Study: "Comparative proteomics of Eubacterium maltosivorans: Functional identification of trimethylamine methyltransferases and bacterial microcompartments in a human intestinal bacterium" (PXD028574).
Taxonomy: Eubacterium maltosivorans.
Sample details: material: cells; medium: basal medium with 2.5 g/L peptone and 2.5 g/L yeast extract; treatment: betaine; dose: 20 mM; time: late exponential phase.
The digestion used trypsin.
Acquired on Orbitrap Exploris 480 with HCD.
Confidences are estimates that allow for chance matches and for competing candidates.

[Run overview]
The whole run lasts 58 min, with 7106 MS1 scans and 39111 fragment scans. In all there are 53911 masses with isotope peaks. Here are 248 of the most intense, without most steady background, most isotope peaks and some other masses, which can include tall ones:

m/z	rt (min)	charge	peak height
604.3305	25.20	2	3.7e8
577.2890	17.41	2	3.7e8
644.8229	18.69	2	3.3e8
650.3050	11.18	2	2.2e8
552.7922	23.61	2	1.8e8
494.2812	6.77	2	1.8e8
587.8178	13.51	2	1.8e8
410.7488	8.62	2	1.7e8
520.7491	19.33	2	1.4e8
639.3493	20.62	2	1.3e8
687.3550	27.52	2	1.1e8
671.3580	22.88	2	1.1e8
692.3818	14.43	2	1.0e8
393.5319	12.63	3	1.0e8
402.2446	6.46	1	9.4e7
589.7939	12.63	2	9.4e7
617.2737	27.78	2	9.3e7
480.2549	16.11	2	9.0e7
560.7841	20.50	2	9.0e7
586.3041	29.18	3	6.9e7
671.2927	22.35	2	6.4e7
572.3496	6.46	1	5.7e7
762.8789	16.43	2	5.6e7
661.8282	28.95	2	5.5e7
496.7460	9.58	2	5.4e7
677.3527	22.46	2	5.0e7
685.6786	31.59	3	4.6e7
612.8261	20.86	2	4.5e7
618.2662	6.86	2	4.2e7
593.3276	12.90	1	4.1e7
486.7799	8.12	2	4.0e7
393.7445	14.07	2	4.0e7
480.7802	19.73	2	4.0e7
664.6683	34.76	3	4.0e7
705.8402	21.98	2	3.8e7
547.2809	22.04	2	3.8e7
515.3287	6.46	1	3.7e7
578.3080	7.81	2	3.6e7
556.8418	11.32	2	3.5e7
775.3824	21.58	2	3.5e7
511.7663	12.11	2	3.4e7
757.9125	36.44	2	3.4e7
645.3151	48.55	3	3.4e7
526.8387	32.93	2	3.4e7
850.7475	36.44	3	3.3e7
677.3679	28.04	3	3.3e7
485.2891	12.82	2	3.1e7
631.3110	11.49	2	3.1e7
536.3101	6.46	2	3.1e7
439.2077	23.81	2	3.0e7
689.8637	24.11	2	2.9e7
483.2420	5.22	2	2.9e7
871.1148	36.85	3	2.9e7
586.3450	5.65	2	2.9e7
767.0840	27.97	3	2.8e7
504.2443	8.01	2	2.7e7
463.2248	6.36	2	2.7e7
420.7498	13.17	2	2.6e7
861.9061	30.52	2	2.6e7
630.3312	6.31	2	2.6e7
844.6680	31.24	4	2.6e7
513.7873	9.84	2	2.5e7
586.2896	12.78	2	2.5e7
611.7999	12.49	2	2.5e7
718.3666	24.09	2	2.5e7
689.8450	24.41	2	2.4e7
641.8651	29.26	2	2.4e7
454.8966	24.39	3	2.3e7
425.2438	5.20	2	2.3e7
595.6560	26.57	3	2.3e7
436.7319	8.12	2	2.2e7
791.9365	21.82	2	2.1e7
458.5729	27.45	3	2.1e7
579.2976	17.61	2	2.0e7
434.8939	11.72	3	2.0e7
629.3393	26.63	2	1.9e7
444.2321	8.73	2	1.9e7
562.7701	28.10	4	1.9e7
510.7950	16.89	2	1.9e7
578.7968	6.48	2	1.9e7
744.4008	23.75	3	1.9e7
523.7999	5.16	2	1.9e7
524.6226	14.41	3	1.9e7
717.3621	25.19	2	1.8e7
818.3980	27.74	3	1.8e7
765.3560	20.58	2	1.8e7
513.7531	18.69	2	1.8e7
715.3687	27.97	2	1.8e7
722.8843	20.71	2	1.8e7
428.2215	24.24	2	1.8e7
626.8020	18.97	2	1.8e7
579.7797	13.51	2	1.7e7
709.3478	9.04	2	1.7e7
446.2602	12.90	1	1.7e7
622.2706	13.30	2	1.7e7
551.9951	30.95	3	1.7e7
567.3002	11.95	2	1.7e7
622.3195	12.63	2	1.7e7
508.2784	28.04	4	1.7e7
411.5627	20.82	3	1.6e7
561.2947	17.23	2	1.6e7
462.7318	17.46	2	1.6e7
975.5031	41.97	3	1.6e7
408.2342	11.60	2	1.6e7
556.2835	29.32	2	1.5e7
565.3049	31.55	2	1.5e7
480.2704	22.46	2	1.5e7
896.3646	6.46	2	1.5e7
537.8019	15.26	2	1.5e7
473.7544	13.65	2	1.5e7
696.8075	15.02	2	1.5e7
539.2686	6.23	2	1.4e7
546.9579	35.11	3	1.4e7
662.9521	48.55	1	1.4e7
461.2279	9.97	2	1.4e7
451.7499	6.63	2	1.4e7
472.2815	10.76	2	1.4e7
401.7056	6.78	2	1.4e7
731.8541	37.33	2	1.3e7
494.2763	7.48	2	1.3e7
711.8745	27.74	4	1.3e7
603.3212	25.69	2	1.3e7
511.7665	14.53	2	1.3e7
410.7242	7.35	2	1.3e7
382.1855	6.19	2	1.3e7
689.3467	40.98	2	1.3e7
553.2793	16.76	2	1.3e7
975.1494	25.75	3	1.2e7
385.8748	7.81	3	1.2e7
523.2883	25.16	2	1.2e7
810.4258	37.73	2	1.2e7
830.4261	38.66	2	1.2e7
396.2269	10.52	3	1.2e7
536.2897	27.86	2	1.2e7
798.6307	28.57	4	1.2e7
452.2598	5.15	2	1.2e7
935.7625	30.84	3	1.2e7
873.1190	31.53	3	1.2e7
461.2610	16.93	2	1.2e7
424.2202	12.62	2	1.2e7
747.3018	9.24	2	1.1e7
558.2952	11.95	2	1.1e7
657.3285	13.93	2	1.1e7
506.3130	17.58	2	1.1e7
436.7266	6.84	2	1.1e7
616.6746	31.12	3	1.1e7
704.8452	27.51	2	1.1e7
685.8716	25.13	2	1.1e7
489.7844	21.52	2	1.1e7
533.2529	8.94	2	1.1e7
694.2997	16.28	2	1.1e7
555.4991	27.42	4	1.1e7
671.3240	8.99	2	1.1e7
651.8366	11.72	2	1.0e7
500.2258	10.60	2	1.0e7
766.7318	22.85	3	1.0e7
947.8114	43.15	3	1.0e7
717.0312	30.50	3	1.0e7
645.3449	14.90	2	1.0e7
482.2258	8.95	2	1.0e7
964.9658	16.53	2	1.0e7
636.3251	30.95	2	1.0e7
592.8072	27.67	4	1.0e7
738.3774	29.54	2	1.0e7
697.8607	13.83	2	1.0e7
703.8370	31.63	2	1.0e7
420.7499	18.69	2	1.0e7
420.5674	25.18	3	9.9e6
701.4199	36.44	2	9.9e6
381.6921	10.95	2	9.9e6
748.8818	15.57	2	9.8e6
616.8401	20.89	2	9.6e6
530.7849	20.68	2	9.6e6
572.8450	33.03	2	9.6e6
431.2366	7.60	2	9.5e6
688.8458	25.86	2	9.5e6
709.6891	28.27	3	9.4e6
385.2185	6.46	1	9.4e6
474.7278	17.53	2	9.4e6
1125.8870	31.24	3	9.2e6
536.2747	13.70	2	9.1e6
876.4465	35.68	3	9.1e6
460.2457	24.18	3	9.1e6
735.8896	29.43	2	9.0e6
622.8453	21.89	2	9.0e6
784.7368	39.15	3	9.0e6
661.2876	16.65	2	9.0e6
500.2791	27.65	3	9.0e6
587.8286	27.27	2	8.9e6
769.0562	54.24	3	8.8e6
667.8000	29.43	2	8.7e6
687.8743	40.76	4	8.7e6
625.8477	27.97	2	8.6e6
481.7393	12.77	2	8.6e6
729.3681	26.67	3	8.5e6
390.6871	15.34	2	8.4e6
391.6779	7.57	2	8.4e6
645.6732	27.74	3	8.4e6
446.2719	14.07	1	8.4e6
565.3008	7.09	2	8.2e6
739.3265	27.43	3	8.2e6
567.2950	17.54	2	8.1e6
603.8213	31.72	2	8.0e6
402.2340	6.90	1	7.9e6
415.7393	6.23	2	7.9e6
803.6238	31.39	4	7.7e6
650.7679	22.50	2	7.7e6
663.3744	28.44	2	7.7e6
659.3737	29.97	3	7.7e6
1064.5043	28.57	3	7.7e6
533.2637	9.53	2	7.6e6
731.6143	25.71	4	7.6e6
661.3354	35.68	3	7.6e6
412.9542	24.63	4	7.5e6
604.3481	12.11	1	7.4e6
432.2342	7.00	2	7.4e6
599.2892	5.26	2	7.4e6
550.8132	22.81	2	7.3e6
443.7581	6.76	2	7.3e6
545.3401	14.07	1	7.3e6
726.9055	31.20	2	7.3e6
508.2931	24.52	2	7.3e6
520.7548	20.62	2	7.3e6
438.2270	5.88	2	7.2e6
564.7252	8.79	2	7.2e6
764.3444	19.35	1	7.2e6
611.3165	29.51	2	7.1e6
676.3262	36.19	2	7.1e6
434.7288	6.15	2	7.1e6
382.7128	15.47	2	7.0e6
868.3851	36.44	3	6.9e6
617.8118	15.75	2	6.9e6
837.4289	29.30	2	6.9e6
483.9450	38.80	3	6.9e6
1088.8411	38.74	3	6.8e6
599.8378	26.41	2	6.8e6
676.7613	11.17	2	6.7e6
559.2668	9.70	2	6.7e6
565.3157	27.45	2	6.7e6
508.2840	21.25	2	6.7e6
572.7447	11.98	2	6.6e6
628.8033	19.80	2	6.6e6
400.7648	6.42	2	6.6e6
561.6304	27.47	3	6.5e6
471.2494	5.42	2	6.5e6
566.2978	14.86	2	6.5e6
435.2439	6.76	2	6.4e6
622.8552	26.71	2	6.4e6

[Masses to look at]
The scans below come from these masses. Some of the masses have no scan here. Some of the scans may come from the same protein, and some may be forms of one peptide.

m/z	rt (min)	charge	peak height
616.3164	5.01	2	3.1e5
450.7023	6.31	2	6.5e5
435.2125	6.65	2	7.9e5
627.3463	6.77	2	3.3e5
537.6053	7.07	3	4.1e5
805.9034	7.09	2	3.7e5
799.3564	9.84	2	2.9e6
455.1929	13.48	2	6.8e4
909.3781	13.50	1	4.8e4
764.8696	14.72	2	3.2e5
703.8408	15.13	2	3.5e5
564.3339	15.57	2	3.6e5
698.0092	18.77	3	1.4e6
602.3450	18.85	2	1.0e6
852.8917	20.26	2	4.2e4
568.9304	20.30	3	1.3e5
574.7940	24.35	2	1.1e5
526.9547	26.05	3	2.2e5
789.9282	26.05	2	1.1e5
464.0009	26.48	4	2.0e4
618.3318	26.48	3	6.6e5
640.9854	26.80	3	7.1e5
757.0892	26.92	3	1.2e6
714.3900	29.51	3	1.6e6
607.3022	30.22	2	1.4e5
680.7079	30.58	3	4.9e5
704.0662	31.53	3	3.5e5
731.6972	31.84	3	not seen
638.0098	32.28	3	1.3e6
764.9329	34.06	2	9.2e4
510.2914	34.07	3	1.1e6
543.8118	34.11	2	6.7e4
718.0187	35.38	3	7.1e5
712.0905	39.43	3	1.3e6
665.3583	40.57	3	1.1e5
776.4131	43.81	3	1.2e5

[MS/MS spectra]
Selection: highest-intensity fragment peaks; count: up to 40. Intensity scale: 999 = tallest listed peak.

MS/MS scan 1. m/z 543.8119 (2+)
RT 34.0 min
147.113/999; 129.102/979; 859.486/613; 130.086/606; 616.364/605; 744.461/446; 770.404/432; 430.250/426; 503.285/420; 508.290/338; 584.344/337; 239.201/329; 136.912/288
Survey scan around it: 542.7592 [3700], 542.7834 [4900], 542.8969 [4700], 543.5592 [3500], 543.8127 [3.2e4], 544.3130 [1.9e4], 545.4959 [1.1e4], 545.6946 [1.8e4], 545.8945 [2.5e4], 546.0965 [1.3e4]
Fragment matches:
147.11 → y1 +K
503.29 → y5
616.36 → y6 +L
744.46 → y7 +K
859.49 → y8 +D
430.25 → y8(2+)
508.29 → y10(2+) +GV
584.34 → b6
770.40 → b8 +AD
129.10 → y1-H2O
130.09 → y1-NH3
Proposed sequence: AGVDKLADAVK
Assignment confidence: confident, 99%

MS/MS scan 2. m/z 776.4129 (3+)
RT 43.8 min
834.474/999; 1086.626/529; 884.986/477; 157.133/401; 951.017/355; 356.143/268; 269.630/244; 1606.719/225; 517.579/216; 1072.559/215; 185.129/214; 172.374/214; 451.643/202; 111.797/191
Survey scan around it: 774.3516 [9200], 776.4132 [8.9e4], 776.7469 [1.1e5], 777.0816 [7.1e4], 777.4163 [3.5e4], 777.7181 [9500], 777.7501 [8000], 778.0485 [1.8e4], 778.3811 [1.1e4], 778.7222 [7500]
Fragment matches:
1086.63 → y11
834.47 → y16(2+)
884.99 → y17(2+) +T
185.13 → b2 +AI
157.13 → a2
356.14 → PEE internal
Proposed sequence: AINEMTPEEIIDTVKVAGLAGR
Assignment confidence: possible, 60%
Not ruled out: something else - possible, 40%

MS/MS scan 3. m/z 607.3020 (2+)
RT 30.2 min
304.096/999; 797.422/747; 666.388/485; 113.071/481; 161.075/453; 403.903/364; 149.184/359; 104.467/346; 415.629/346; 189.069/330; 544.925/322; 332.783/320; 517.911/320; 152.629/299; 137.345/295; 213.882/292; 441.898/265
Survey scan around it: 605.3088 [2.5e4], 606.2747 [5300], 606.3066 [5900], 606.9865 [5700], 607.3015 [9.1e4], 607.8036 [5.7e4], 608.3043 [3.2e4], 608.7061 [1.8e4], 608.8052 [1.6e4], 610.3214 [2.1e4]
Fragment matches:
666.39 → y6
797.42 → y7 +M
189.07 → b2 +GM
304.10 → b3 +D
161.08 → a2
Proposed sequence: GMDIMFVTTAK
Assignment confidence: probable, 90%

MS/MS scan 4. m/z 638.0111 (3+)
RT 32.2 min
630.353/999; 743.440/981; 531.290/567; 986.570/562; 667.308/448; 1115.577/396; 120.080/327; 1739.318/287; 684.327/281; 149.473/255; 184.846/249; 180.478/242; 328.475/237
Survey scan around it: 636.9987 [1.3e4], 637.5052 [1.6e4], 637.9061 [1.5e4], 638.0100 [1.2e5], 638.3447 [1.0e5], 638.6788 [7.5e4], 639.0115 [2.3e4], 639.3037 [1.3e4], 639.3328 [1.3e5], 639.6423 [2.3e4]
Fragment matches:
531.29 → y4
630.35 → y5 +V
743.44 → y6 +I
986.57 → y9 +GSV
684.33 → b7
667.31 → b7-NH3
Proposed sequence: QIAENAGLEGSVIVNELR
Assignment confidence: probable, 90%

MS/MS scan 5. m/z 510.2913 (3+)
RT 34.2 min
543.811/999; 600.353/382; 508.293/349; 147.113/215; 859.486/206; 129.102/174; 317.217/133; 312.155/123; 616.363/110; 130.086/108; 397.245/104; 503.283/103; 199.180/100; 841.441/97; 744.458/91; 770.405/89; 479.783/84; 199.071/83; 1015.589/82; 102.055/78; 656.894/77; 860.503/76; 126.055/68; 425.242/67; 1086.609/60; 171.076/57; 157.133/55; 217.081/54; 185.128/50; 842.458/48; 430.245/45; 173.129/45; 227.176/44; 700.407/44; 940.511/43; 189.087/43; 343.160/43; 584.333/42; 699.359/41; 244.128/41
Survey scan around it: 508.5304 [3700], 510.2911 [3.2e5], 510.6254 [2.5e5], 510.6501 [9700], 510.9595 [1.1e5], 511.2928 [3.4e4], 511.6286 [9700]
Against scan 1, the neutral mass is about 442.24 Da heavier. Recurring here: scan 1's y1, y5, y6, y7, y8, y8(2+) and y10(2+).
Fragment matches:
147.11 → y1 +K
317.22 → y3 +AV
503.28 → y5 +AD
616.36 → y6 +L
744.46 → y7 +K
859.49 → y8 +D
430.25 → y8(2+)
479.78 → y9(2+) +V
1015.59 → y10 +G
508.29 → y10(2+)
1086.61 → y11 +A
543.81 → y11(2+)
600.35 → y12(2+) +I
656.89 → y13(2+) +L
700.41 → y14(2+) +S
217.08 → b2 +ES
129.10 → y1-H2O
130.09 → y1-NH3
842.46 → y8-NH3
199.07 → b2-H2O
312.16 → b3-H2O
425.24 → b4-H2O
102.06 → a1
189.09 → a2
157.13 → IA-CO internal
185.13 → IA internal
199.18 → LI-CO internal
227.18 → LI internal
244.13 → DK internal
343.16 → AGVD internal
Proposed sequence: ESLIAGVDKLADAVK
Assignment confidence: confident, 99%

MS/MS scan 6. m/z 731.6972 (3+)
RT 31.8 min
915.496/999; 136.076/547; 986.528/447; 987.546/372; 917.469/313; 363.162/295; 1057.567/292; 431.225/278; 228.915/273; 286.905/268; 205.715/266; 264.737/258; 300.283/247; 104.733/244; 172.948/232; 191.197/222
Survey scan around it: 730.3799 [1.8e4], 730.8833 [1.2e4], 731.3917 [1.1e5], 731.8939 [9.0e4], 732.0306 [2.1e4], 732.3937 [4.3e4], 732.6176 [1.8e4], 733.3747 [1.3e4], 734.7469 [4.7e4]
Fragment matches: nothing assigned
Proposed sequence: none found

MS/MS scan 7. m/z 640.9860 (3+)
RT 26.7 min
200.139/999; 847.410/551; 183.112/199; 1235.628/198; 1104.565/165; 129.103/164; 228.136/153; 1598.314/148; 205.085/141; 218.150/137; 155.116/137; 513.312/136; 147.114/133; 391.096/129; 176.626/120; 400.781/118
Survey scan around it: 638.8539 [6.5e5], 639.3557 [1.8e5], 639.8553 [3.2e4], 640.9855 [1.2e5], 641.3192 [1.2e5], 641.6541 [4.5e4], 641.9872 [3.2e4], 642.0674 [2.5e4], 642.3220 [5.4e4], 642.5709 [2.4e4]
Fragment matches:
147.11 → y1 +K
218.15 → y2 +A
1104.57 → y10
1235.63 → y11 +M
847.41 → y15(2+)
228.14 → b2 +NI
129.10 → y1-H2O
200.14 → a2
Proposed sequence: NITDLEMAAQDKEMIAK
Assignment confidence: probable, 90%

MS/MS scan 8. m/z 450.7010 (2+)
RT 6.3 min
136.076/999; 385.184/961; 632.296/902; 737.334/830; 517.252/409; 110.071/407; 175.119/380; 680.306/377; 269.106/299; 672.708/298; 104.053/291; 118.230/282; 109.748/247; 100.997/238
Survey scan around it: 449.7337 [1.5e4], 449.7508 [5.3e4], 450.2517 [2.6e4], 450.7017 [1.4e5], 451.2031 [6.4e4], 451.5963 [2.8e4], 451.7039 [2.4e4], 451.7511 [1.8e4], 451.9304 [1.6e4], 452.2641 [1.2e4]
Fragment matches:
175.12 → y1 +R
517.25 → y5
680.31 → y6 +Y
737.33 → y7 +G
136.08 → immonium Y
Proposed sequence: YGYGNNGR
Assignment confidence: probable, 95%

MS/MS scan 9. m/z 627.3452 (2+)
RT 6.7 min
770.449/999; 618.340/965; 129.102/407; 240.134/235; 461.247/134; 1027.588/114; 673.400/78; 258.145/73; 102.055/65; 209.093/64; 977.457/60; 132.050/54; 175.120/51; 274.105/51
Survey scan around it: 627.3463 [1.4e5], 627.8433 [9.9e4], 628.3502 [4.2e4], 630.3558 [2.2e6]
Fragment matches:
175.12 → y1 +R
461.25 → y4 +TGQ
673.40 → y6 +LV
770.45 → y7 +P
1027.59 → y9 +EK
209.09 → b2-H2O
102.06 → a1
618.34 → precursor-H2O(2+)
240.13 → EK-H2O internal
258.15 → EK internal
Proposed sequence: EPEKPLVTGQR
Assignment confidence: confident, 99%

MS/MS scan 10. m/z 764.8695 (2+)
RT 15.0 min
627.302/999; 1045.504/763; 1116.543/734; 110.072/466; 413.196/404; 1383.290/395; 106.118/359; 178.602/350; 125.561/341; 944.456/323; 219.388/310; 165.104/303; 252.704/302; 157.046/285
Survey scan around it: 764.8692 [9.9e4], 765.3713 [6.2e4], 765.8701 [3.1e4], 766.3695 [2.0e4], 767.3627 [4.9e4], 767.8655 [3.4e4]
Fragment matches:
944.46 → y8
1045.50 → y9 +T
1116.54 → y10 +A
627.30 → y11(2+) +H
110.07 → immonium H
Proposed sequence: FQHATGQLENPMR
Assignment confidence: probable, 90%

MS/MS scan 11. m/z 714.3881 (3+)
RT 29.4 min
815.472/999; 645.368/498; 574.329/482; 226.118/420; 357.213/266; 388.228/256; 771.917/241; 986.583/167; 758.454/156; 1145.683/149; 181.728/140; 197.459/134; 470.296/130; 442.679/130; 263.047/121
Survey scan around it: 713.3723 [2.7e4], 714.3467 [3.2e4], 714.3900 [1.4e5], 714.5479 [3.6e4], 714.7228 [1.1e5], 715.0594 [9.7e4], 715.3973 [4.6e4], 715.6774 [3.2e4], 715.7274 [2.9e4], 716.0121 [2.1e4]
Fragment matches:
388.23 → y4
574.33 → y6 +SV
645.37 → y7 +A
758.45 → y8 +L
815.47 → y9 +G
771.92 → y17(2+)
357.21 → b4
470.30 → b5 +I
226.12 → b3-H2O
Proposed sequence: GSVIIEPTSGNTGIGLASVAAAR
Assignment confidence: probable, 90%

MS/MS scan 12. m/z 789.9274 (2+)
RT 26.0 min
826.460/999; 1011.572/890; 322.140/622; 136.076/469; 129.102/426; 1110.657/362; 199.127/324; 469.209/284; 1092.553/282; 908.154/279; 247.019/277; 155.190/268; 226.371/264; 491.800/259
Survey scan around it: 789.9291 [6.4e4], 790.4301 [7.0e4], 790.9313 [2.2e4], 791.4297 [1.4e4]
Fragment matches:
826.46 → y7
1011.57 → y9 +GK
1110.66 → y10 +V
322.14 → b3 +SAY
469.21 → b4 +F
136.08 → immonium Y
Proposed sequence: SAYFVGKPNPLMVR
Assignment confidence: probable, 90%

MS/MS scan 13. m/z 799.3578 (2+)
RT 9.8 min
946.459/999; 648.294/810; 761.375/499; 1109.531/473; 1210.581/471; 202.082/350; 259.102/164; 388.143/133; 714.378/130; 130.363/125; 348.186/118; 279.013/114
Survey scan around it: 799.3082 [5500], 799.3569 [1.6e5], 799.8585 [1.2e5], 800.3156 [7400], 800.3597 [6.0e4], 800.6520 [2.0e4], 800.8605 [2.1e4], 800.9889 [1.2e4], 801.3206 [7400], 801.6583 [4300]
Fragment matches:
348.19 → y3 +NSK
648.29 → y6 +GNE
761.38 → y7 +L
946.46 → y9 +GQ
1109.53 → y10 +Y
1210.58 → y11 +T
202.08 → b2 +NS
259.10 → b3 +G
388.14 → b4 +E
Proposed sequence: NSGETYGQLGNENSK
Assignment confidence: confident, 99%

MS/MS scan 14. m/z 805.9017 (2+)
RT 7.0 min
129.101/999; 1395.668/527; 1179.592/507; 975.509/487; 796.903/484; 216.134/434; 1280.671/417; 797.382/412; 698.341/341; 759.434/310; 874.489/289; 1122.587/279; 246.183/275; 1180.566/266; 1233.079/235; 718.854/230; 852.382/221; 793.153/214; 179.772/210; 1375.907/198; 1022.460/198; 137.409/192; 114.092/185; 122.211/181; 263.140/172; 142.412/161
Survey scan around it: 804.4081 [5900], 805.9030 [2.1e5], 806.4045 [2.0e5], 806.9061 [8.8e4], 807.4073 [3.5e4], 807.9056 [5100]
Fragment matches:
246.18 → y2 +VK
759.43 → y7
975.51 → y9 +TD
1122.59 → y10 +F
1179.59 → y11 +G
1280.67 → y12 +T
1395.67 → y13 +D
698.34 → y13(2+)
216.13 → b2 +SK
852.38 → b8
129.10 → y1-H2O
796.90 → precursor-H2O(2+)
797.38 → precursor-NH3(2+)
Proposed sequence: SKDTGFTDQAKGEVK
Assignment confidence: confident, 99%

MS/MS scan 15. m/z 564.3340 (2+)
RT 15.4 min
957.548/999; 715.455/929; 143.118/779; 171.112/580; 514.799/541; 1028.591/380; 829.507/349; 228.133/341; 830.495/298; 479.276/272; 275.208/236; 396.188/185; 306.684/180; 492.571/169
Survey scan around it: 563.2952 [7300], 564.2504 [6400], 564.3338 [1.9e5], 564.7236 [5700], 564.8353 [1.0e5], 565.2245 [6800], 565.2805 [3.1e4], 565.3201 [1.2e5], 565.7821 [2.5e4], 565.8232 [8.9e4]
Fragment matches:
275.21 → y2 +KK
715.46 → y6
829.51 → y7 +N
957.55 → y9 +GA
479.28 → y9(2+)
1028.59 → y10 +A
514.80 → y10(2+)
171.11 → b2 +VA
228.13 → b3 +G
396.19 → b5-NH3
143.12 → a2
Proposed sequence: VAGANPMVLKK
Assignment confidence: confident, 99%

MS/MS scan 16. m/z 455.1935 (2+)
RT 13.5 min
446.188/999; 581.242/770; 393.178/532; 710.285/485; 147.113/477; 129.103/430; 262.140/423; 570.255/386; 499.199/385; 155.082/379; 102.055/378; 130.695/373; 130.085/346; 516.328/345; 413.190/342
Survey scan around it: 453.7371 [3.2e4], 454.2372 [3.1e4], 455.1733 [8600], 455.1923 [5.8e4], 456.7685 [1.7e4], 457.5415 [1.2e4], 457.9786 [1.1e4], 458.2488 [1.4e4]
Fragment matches:
147.11 → y1 +K
262.14 → y2 +D
393.18 → y3 +M
581.24 → y5 +GM
710.29 → y6 +E
129.10 → y1-H2O
130.09 → y1-NH3
499.20 → b5-H2O
446.19 → precursor-H2O(2+)
102.06 → immonium E
Proposed sequence: QAEGMMDK
Assignment confidence: confident, 99%

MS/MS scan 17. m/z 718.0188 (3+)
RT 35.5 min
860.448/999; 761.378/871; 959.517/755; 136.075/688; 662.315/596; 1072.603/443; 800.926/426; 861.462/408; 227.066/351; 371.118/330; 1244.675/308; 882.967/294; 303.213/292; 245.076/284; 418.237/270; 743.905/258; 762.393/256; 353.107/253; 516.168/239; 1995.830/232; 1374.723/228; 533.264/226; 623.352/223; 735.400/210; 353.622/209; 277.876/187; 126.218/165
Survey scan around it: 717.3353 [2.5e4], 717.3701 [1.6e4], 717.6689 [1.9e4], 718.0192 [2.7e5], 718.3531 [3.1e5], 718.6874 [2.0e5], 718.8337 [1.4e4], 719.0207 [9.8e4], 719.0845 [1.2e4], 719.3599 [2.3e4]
Fragment matches:
303.21 → y2 +RK
418.24 → y3 +D
533.26 → y4 +D
662.32 → y5 +E
761.38 → y6 +V
860.45 → y7 +V
959.52 → y8 +V
1072.60 → y9 +L
1244.68 → y11 +TA
743.91 → y13(2+) +IE
800.93 → y14(2+) +N
245.08 → b2 +ED
735.40 → y13-NH3(2+)
227.07 → b2-H2O
371.12 → b4-H2O
136.08 → immonium Y
Proposed sequence: EDGSYNIETALVVVEDDRK
Assignment confidence: confident, 99%

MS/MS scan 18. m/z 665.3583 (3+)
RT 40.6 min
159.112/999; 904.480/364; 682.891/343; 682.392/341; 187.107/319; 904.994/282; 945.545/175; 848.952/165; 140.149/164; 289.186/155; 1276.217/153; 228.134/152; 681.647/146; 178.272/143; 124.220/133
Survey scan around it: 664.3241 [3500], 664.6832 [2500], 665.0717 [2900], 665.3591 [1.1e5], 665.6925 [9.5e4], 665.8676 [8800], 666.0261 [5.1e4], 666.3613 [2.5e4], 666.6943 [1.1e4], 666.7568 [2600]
Fragment matches:
289.19 → y3 +AAK
945.55 → y9
682.39 → y13(2+)
904.48 → y17(2+)
187.11 → b2 +SV
159.11 → a2
682.89 → y13(2+) isotope
Proposed sequence: SVLESDPHALIEGMIIAAK
Assignment confidence: possible, 60%
Not ruled out: something else - possible, 40%

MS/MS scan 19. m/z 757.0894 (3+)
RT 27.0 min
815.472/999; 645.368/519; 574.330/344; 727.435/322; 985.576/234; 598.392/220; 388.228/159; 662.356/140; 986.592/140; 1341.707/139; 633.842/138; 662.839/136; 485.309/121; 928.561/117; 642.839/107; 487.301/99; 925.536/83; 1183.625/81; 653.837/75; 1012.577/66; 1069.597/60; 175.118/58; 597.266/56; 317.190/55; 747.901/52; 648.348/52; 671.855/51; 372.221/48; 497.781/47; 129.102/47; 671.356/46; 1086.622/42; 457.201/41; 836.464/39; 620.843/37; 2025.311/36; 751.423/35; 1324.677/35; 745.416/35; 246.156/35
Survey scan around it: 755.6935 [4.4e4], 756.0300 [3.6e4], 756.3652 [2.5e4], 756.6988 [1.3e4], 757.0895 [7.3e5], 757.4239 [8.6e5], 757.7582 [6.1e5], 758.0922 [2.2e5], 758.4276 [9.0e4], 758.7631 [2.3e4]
Against scan 11, this peptide measures about 128.10 Da heavier. Shared peaks include scan 11's y4, y6, y7 and y9. Moved by the same mass: that scan's b4 to 485.31 (b5 here), b5 to 598.39 (b6 here).
Fragment matches:
175.12 → y1 +R
246.16 → y2 +A
317.19 → y3 +A
388.23 → y4 +A
487.30 → y5 +V
574.33 → y6 +S
645.37 → y7 +A
815.47 → y9 +GL
928.56 → y10 +I
985.58 → y11 +G
1086.62 → y12 +T
372.22 → b4
485.31 → b5 +I
598.39 → b6 +I
727.44 → b7 +E
925.54 → b9 +PT
1012.58 → b10 +S
1069.60 → b11 +G
1183.63 → b12 +N
642.84 → b13(2+) +T
1341.71 → b14 +G
671.36 → b14(2+)
620.84 → y14-NH3(2+)
497.78 → b10-H2O(2+)
633.84 → b13-H2O(2+)
1324.68 → b14-NH3
662.36 → b14-H2O(2+)
662.84 → b14-NH3(2+)
747.90 → b16-NH3(2+)
751.42 → precursor-NH3(3+)
457.20 → PTSGN internal
671.86 → b14(2+) isotope
Proposed sequence: KGSVIIEPTSGNTGIGLASVAAAR
Assignment confidence: confident, 99%

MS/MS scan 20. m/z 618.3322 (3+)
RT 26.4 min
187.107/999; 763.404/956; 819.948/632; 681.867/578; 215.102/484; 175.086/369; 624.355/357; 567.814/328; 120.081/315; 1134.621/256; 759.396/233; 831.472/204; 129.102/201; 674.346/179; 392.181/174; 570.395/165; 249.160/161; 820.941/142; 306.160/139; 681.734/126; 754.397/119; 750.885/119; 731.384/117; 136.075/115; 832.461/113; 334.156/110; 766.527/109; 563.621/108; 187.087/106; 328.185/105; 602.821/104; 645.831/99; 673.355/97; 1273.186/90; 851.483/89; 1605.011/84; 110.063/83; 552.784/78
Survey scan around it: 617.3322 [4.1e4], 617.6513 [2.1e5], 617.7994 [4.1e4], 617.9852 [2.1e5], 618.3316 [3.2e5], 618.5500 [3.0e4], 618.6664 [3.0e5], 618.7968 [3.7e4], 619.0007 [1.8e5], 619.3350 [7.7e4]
Fragment matches:
1134.62 → y11
567.81 → y11(2+)
624.36 → y12(2+) +I
681.87 → y13(2+) +D
763.40 → y14(2+) +Y
819.95 → y15(2+) +I
215.10 → b2 +DV
328.19 → b3 +I
129.10 → y1-H2O
832.46 → y7-H2O
673.36 → y13-NH3(2+)
754.40 → y14-H2O(2+)
187.11 → a2
392.18 → IYD internal
120.08 → immonium F
136.08 → immonium Y
Proposed sequence: DVIYDIGGGIKNDKAFK
Assignment confidence: probable, 90%

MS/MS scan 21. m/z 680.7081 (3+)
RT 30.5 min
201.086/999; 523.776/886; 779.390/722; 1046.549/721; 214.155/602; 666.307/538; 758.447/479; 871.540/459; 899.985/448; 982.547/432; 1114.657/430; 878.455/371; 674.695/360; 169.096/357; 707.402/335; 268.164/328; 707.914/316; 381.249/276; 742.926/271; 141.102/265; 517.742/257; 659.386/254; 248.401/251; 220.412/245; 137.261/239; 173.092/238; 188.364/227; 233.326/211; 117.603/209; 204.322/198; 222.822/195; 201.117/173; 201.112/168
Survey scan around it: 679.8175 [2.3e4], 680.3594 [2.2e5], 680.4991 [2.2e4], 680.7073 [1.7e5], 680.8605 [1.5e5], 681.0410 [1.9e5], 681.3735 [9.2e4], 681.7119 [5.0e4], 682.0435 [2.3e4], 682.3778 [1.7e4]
Relative to scan 4, the neutral mass is about 128.09 Da heavier. Shifted by that mass: that scan's y4 to 659.39 (y5 here), y5 to 758.45 (y6 here), y6 to 871.54 (y7 here), y9 to 1114.66 (y10 here).
Fragment matches:
659.39 → y5
758.45 → y6 +V
871.54 → y7 +I
1114.66 → y10 +GSV
707.40 → y13(2+) +GLE
742.93 → y14(2+) +A
899.99 → y17(2+) +AEN
666.31 → b7-H2O
779.39 → b8-H2O
214.16 → a2
674.70 → precursor-H2O(3+)
Proposed sequence: QIAENAGLEGSVIVNELRK
Assignment confidence: probable, 90%

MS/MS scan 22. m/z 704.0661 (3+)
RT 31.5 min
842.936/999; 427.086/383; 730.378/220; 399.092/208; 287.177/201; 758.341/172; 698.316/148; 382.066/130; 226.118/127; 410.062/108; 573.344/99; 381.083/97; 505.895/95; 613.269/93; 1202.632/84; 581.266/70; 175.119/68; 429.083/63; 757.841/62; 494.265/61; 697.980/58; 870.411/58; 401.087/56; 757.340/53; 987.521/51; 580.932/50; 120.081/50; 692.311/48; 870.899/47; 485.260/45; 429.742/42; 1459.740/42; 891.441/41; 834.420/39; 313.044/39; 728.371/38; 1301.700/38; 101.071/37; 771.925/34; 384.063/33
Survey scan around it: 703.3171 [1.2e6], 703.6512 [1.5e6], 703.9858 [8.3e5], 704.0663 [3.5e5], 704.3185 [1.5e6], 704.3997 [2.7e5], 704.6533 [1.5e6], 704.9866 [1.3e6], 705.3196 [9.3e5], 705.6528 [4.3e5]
Fragment matches:
175.12 → y1 +R
1202.63 → y11
1301.70 → y12 +V
771.93 → y14(2+) +IQ
101.07 → immonium Q
Proposed sequence: LAGGVAVIQVGAATEVELKER
Assignment confidence: possible, 60%
Not ruled out: something else - possible, 40%

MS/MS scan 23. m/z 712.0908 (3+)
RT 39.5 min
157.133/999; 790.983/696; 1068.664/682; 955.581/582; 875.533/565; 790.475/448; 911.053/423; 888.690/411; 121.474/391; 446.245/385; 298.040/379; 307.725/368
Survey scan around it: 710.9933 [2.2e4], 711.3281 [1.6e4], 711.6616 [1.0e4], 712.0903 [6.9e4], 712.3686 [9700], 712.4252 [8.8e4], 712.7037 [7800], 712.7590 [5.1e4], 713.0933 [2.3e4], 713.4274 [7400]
Fragment matches:
955.58 → y9
1068.66 → y10 +I
790.48 → y15(2+)
875.53 → y17(2+) +AV
911.05 → y18(2+) +A
157.13 → a2
790.98 → y15(2+) isotope
Proposed sequence: ALEAAVIDLGIIAGQRPVVTK
Assignment confidence: probable, 90%

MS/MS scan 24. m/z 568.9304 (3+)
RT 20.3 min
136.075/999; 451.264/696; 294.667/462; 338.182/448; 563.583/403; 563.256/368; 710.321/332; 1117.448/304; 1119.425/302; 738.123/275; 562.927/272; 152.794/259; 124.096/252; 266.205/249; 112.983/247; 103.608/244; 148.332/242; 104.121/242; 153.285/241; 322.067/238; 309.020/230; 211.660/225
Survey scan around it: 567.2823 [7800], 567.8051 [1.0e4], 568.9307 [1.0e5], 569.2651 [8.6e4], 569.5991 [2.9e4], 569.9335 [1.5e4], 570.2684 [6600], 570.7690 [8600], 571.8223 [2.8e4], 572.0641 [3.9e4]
Fragment matches:
338.18 → y2 +YR
451.26 → y3 +I
294.67 → y4(2+) +H
710.32 → b5
1117.45 → b8 +YED
562.93 → precursor-H2O(3+)
563.26 → precursor-NH3(3+)
136.08 → immonium Y
Proposed sequence: YFRNEYEDHIYR
Assignment confidence: probable, 90%

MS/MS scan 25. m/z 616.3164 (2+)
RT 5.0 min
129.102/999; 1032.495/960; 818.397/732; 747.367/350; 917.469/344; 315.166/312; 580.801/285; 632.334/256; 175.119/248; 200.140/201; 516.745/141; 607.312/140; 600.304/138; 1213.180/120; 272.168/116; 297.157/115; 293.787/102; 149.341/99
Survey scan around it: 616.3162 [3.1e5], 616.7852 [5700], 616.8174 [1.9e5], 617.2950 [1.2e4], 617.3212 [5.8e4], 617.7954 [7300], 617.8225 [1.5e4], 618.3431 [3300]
Fragment matches:
175.12 → y1 +R
632.33 → y5
747.37 → y6 +D
818.40 → y7 +A
917.47 → y8 +V
1032.50 → y9 +D
516.75 → y9(2+)
580.80 → y10(2+) +K
200.14 → b2 +AK
315.17 → b3 +D
600.30 → b6 +VAD
297.16 → b3-H2O
607.31 → precursor-H2O(2+)
Proposed sequence: AKDVADDVKDR
Assignment confidence: confident, 99%

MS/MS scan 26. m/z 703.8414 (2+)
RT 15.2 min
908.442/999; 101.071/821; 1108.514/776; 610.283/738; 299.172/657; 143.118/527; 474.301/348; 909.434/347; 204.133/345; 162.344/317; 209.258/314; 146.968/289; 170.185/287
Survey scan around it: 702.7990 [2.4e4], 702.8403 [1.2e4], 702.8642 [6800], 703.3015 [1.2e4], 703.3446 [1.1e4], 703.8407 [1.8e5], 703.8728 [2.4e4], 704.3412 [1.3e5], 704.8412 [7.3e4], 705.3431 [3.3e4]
Fragment matches:
204.13 → y2 +GK
474.30 → y5 +KAA
908.44 → y9
1108.51 → y11 +AE
299.17 → b3 +GLQ
610.28 → y12-NH3(2+)
143.12 → a2
101.07 → immonium Q
Proposed sequence: GLQAEGMMDKAAGK
Assignment confidence: probable, 90%

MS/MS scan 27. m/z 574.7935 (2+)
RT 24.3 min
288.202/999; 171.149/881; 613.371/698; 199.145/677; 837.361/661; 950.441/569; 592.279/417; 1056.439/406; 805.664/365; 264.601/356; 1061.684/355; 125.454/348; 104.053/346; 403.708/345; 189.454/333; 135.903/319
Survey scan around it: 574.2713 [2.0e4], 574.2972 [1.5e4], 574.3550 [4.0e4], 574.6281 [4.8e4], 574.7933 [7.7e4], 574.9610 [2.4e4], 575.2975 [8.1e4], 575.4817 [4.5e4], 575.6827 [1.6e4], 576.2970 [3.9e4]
Fragment matches:
592.28 → y6
837.36 → y8 +NM
950.44 → y9 +I
199.15 → b2 +VV
171.15 → a2
104.05 → immonium M
Proposed sequence: VVINMGLGDCK
Assignment confidence: probable, 90%

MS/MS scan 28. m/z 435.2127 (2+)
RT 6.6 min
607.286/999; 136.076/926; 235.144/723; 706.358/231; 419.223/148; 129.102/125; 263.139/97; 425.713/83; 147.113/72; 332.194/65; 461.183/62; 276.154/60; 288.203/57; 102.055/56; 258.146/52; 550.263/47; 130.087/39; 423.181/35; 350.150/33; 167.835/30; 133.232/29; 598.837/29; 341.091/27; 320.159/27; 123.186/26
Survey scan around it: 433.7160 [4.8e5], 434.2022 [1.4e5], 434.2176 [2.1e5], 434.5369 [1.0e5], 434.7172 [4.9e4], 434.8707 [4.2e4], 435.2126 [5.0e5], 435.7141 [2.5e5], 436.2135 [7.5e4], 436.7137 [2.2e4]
Fragment matches:
147.11 → y1 +K
332.19 → y3 +GQ
419.22 → y4 +S
550.26 → y5 +M
607.29 → y6 +G
706.36 → y7 +V
263.14 → b2 +YV
320.16 → b3 +G
129.10 → y1-H2O
130.09 → y1-NH3
258.15 → y2-NH3
235.14 → a2
136.08 → immonium Y
Proposed sequence: YVGMSGQK
Assignment confidence: confident, 99%

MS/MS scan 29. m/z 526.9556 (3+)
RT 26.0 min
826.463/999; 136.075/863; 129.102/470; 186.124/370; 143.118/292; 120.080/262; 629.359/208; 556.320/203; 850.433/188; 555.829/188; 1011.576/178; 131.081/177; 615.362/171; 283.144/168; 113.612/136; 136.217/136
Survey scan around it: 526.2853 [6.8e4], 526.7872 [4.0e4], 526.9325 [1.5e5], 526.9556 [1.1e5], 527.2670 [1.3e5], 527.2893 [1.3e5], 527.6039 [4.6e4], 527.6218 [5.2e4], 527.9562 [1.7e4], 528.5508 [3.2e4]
Fragment matches:
615.36 → y5
826.46 → y7 +PN
1011.58 → y9 +GK
555.83 → y10(2+) +V
629.36 → y11(2+) +F
850.43 → b8
131.08 → a2
186.12 → GK internal
120.08 → immonium F
136.08 → immonium Y
Proposed sequence: SAYFVGKPNPLMVR
Assignment confidence: probable, 90%

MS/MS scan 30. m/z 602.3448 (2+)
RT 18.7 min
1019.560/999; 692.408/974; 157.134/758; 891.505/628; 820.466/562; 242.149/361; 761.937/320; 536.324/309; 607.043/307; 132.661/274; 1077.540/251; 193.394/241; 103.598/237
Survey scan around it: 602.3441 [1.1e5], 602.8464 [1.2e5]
Fragment matches:
536.32 → y4
692.41 → y6 +GV
820.47 → y7 +Q
891.51 → y8 +A
1019.56 → y10 +GA
242.15 → b3 +AIG
157.13 → a2
Proposed sequence: AIGAAQGVVYVR
Assignment confidence: confident, 99%

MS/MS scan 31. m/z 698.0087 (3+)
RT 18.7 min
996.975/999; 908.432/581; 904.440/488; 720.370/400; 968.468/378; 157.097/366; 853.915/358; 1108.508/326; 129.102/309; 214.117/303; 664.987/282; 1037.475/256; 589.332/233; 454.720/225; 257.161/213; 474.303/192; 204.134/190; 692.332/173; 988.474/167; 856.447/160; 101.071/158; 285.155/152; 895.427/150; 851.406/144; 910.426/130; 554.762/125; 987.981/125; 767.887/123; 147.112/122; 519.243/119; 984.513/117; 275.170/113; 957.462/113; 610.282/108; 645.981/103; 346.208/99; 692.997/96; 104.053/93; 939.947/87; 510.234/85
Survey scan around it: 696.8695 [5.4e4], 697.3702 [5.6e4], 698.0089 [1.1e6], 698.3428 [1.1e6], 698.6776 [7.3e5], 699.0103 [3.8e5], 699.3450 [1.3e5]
Compared with scan 26, this peptide measures about 685.34 Da heavier. Shared peaks include that scan's y2, y5, y9 and y11. Shifted by that mass: that scan's b3 to 984.51 (b11 here).
Fragment matches:
147.11 → y1 +K
204.13 → y2 +G
275.17 → y3 +A
346.21 → y4 +A
474.30 → y5 +K
589.33 → y6 +D
720.37 → y7 +M
851.41 → y8 +M
908.43 → y9 +G
454.72 → y9(2+)
1037.48 → y10 +E
519.24 → y10(2+)
1108.51 → y11 +A
554.76 → y11(2+)
767.89 → y15(2+)
853.92 → y17(2+) +GD
904.44 → y18(2+) +T
939.95 → y19(2+) +A
968.47 → y20(2+) +G
645.98 → y20(3+)
996.98 → y21(2+) +G
664.99 → y21(3+)
157.10 → b2 +VG
214.12 → b3 +G
285.16 → b4 +A
856.45 → b10
984.51 → b11 +Q
257.16 → y3-H2O
510.23 → y10-H2O(2+)
610.28 → y12-NH3(2+)
895.43 → y18-H2O(2+)
987.98 → y21-H2O(2+)
988.47 → y21-NH3(2+)
129.10 → a2
692.33 → precursor-NH3(3+)
101.07 → immonium Q
104.05 → immonium M
Proposed sequence: VGGATGDKGLQAEGMMDKAAGK
Assignment confidence: confident, 99%

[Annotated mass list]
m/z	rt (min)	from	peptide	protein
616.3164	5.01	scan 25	AKDVADDVKDR	CsbD family protein (A0A4P9C4G3)
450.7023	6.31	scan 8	YGYGNNGR	Cobalamin biosynthesis protein CobQ (A0A4P9C4S4)
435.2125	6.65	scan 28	YVGMSGQK	Acyl-CoA dehydrogenase (A0A4V1GLI8)
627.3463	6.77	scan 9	EPEKPLVTGQR	atpA
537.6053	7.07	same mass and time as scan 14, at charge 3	SKDTGFTDQAKGEVK	CsbD family protein (A0A4P9C4G3)
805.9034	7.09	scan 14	SKDTGFTDQAKGEVK	CsbD family protein (A0A4P9C4G3)
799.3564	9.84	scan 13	NSGETYGQLGNENSK	NADH-quinone oxidoreductase subunit NuoF (A0A4P9C6A1)
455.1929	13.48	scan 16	QAEGMMDK	CsbD family protein (A0A4P9C4G3)
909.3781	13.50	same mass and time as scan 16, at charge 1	QAEGMMDK	CsbD family protein (A0A4P9C4G3)
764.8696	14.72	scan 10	FQHATGQLENPMR	rpmC
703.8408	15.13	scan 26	GLQAEGMMDKAAGK	CsbD family protein (A0A4P9C4G3)
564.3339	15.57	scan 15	VAGANPMVLKK	groL
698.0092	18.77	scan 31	VGGATGDKGLQAEGMMDKAAGK	CsbD family protein (A0A4P9C4G3)
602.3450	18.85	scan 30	AIGAAQGVVYVR	NADH-quinone oxidoreductase subunit NuoF (A0A4P9C6A1)
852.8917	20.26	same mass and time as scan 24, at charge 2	YFRNEYEDHIYR	NADH-quinone oxidoreductase subunit NuoF (A0A4P9C6A1)
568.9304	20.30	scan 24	YFRNEYEDHIYR	NADH-quinone oxidoreductase subunit NuoF (A0A4P9C6A1)
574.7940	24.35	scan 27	VVINMGLGDCK	rplE
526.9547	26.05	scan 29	SAYFVGKPNPLMVR	HAD family hydrolase (A0A4P9C9L2)
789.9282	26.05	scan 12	SAYFVGKPNPLMVR	HAD family hydrolase (A0A4P9C9L2)
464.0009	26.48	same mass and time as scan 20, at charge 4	DVIYDIGGGIKNDKAFK	NADH-quinone oxidoreductase subunit NuoF (A0A4P9C6A1)
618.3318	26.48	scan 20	DVIYDIGGGIKNDKAFK	NADH-quinone oxidoreductase subunit NuoF (A0A4P9C6A1)
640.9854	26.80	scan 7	NITDLEMAAQDKEMIAK	NADH-quinone oxidoreductase subunit NuoF (A0A4P9C6A1)
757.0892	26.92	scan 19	KGSVIIEPTSGNTGIGLASVAAAR	cysK
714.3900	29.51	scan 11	GSVIIEPTSGNTGIGLASVAAAR	cysK
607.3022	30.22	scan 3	GMDIMFVTTAK	rplE
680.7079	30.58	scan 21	QIAENAGLEGSVIVNELRK	groL
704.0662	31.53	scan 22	LAGGVAVIQVGAATEVELKER (uncertain)	groL, if the peptide is right
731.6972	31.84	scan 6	unlabelled	-
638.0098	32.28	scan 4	QIAENAGLEGSVIVNELR	groL
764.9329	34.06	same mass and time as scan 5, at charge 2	ESLIAGVDKLADAVK	groL
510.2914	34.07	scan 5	ESLIAGVDKLADAVK	groL
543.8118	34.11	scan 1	AGVDKLADAVK	groL
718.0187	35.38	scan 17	EDGSYNIETALVVVEDDRK	atpA
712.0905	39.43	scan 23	ALEAAVIDLGIIAGQRPVVTK	rplE
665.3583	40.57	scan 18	SVLESDPHALIEGMIIAAK (uncertain)	NADH-quinone oxidoreductase subunit NuoF (A0A4P9C6A1), if the peptide is right
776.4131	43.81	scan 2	AINEMTPEEIIDTVKVAGLAGR (uncertain)	NADH-quinone oxidoreductase subunit NuoF (A0A4P9C6A1), if the peptide is right

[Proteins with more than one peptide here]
- Scans 1, 4, 5, 15 and 21: 5 peptides of Chaperonin GroEL (groL, A0A4P9CBZ7). These scans cover residues 13-27, 107-117 and 452-470 of its 542 residues. Scan 22 may belong here too.
- Scans 3, 23 and 27: 3 peptides of Large ribosomal subunit protein uL5 (rplE, A0A4P9C8B4). These scans cover residues 34-44, 49-69 and 151-161 of its 179 residues.
- Scans 7, 13, 20, 24 and 30: 5 peptides of NADH-quinone oxidoreductase subunit NuoF (CPZ25_006595, A0A4P9C6A1). These scans cover residues 87-103, 215-226, 324-338, 365-381 and 506-517 of its 586 residues. Scans 2 and 18 may belong here too.
- Scans 9 and 17: 2 peptides of V-type ATP synthase alpha chain (atpA, A0A4P9C5I3). These scans cover residues 170-188 and 212-222 of its 595 residues.
- Scans 11 and 19: 2 peptides of Cysteine synthase (cysK, A0A4P9CC48). These scans cover residues 66-89 of its 310 residues.
- Scans 14, 16, 25, 26 and 31: 5 peptides of CsbD family protein (CPZ25_002860, A0A4P9C4G3). These scans cover residues 2-16, 19-40 and 52-62 of its 65 residues.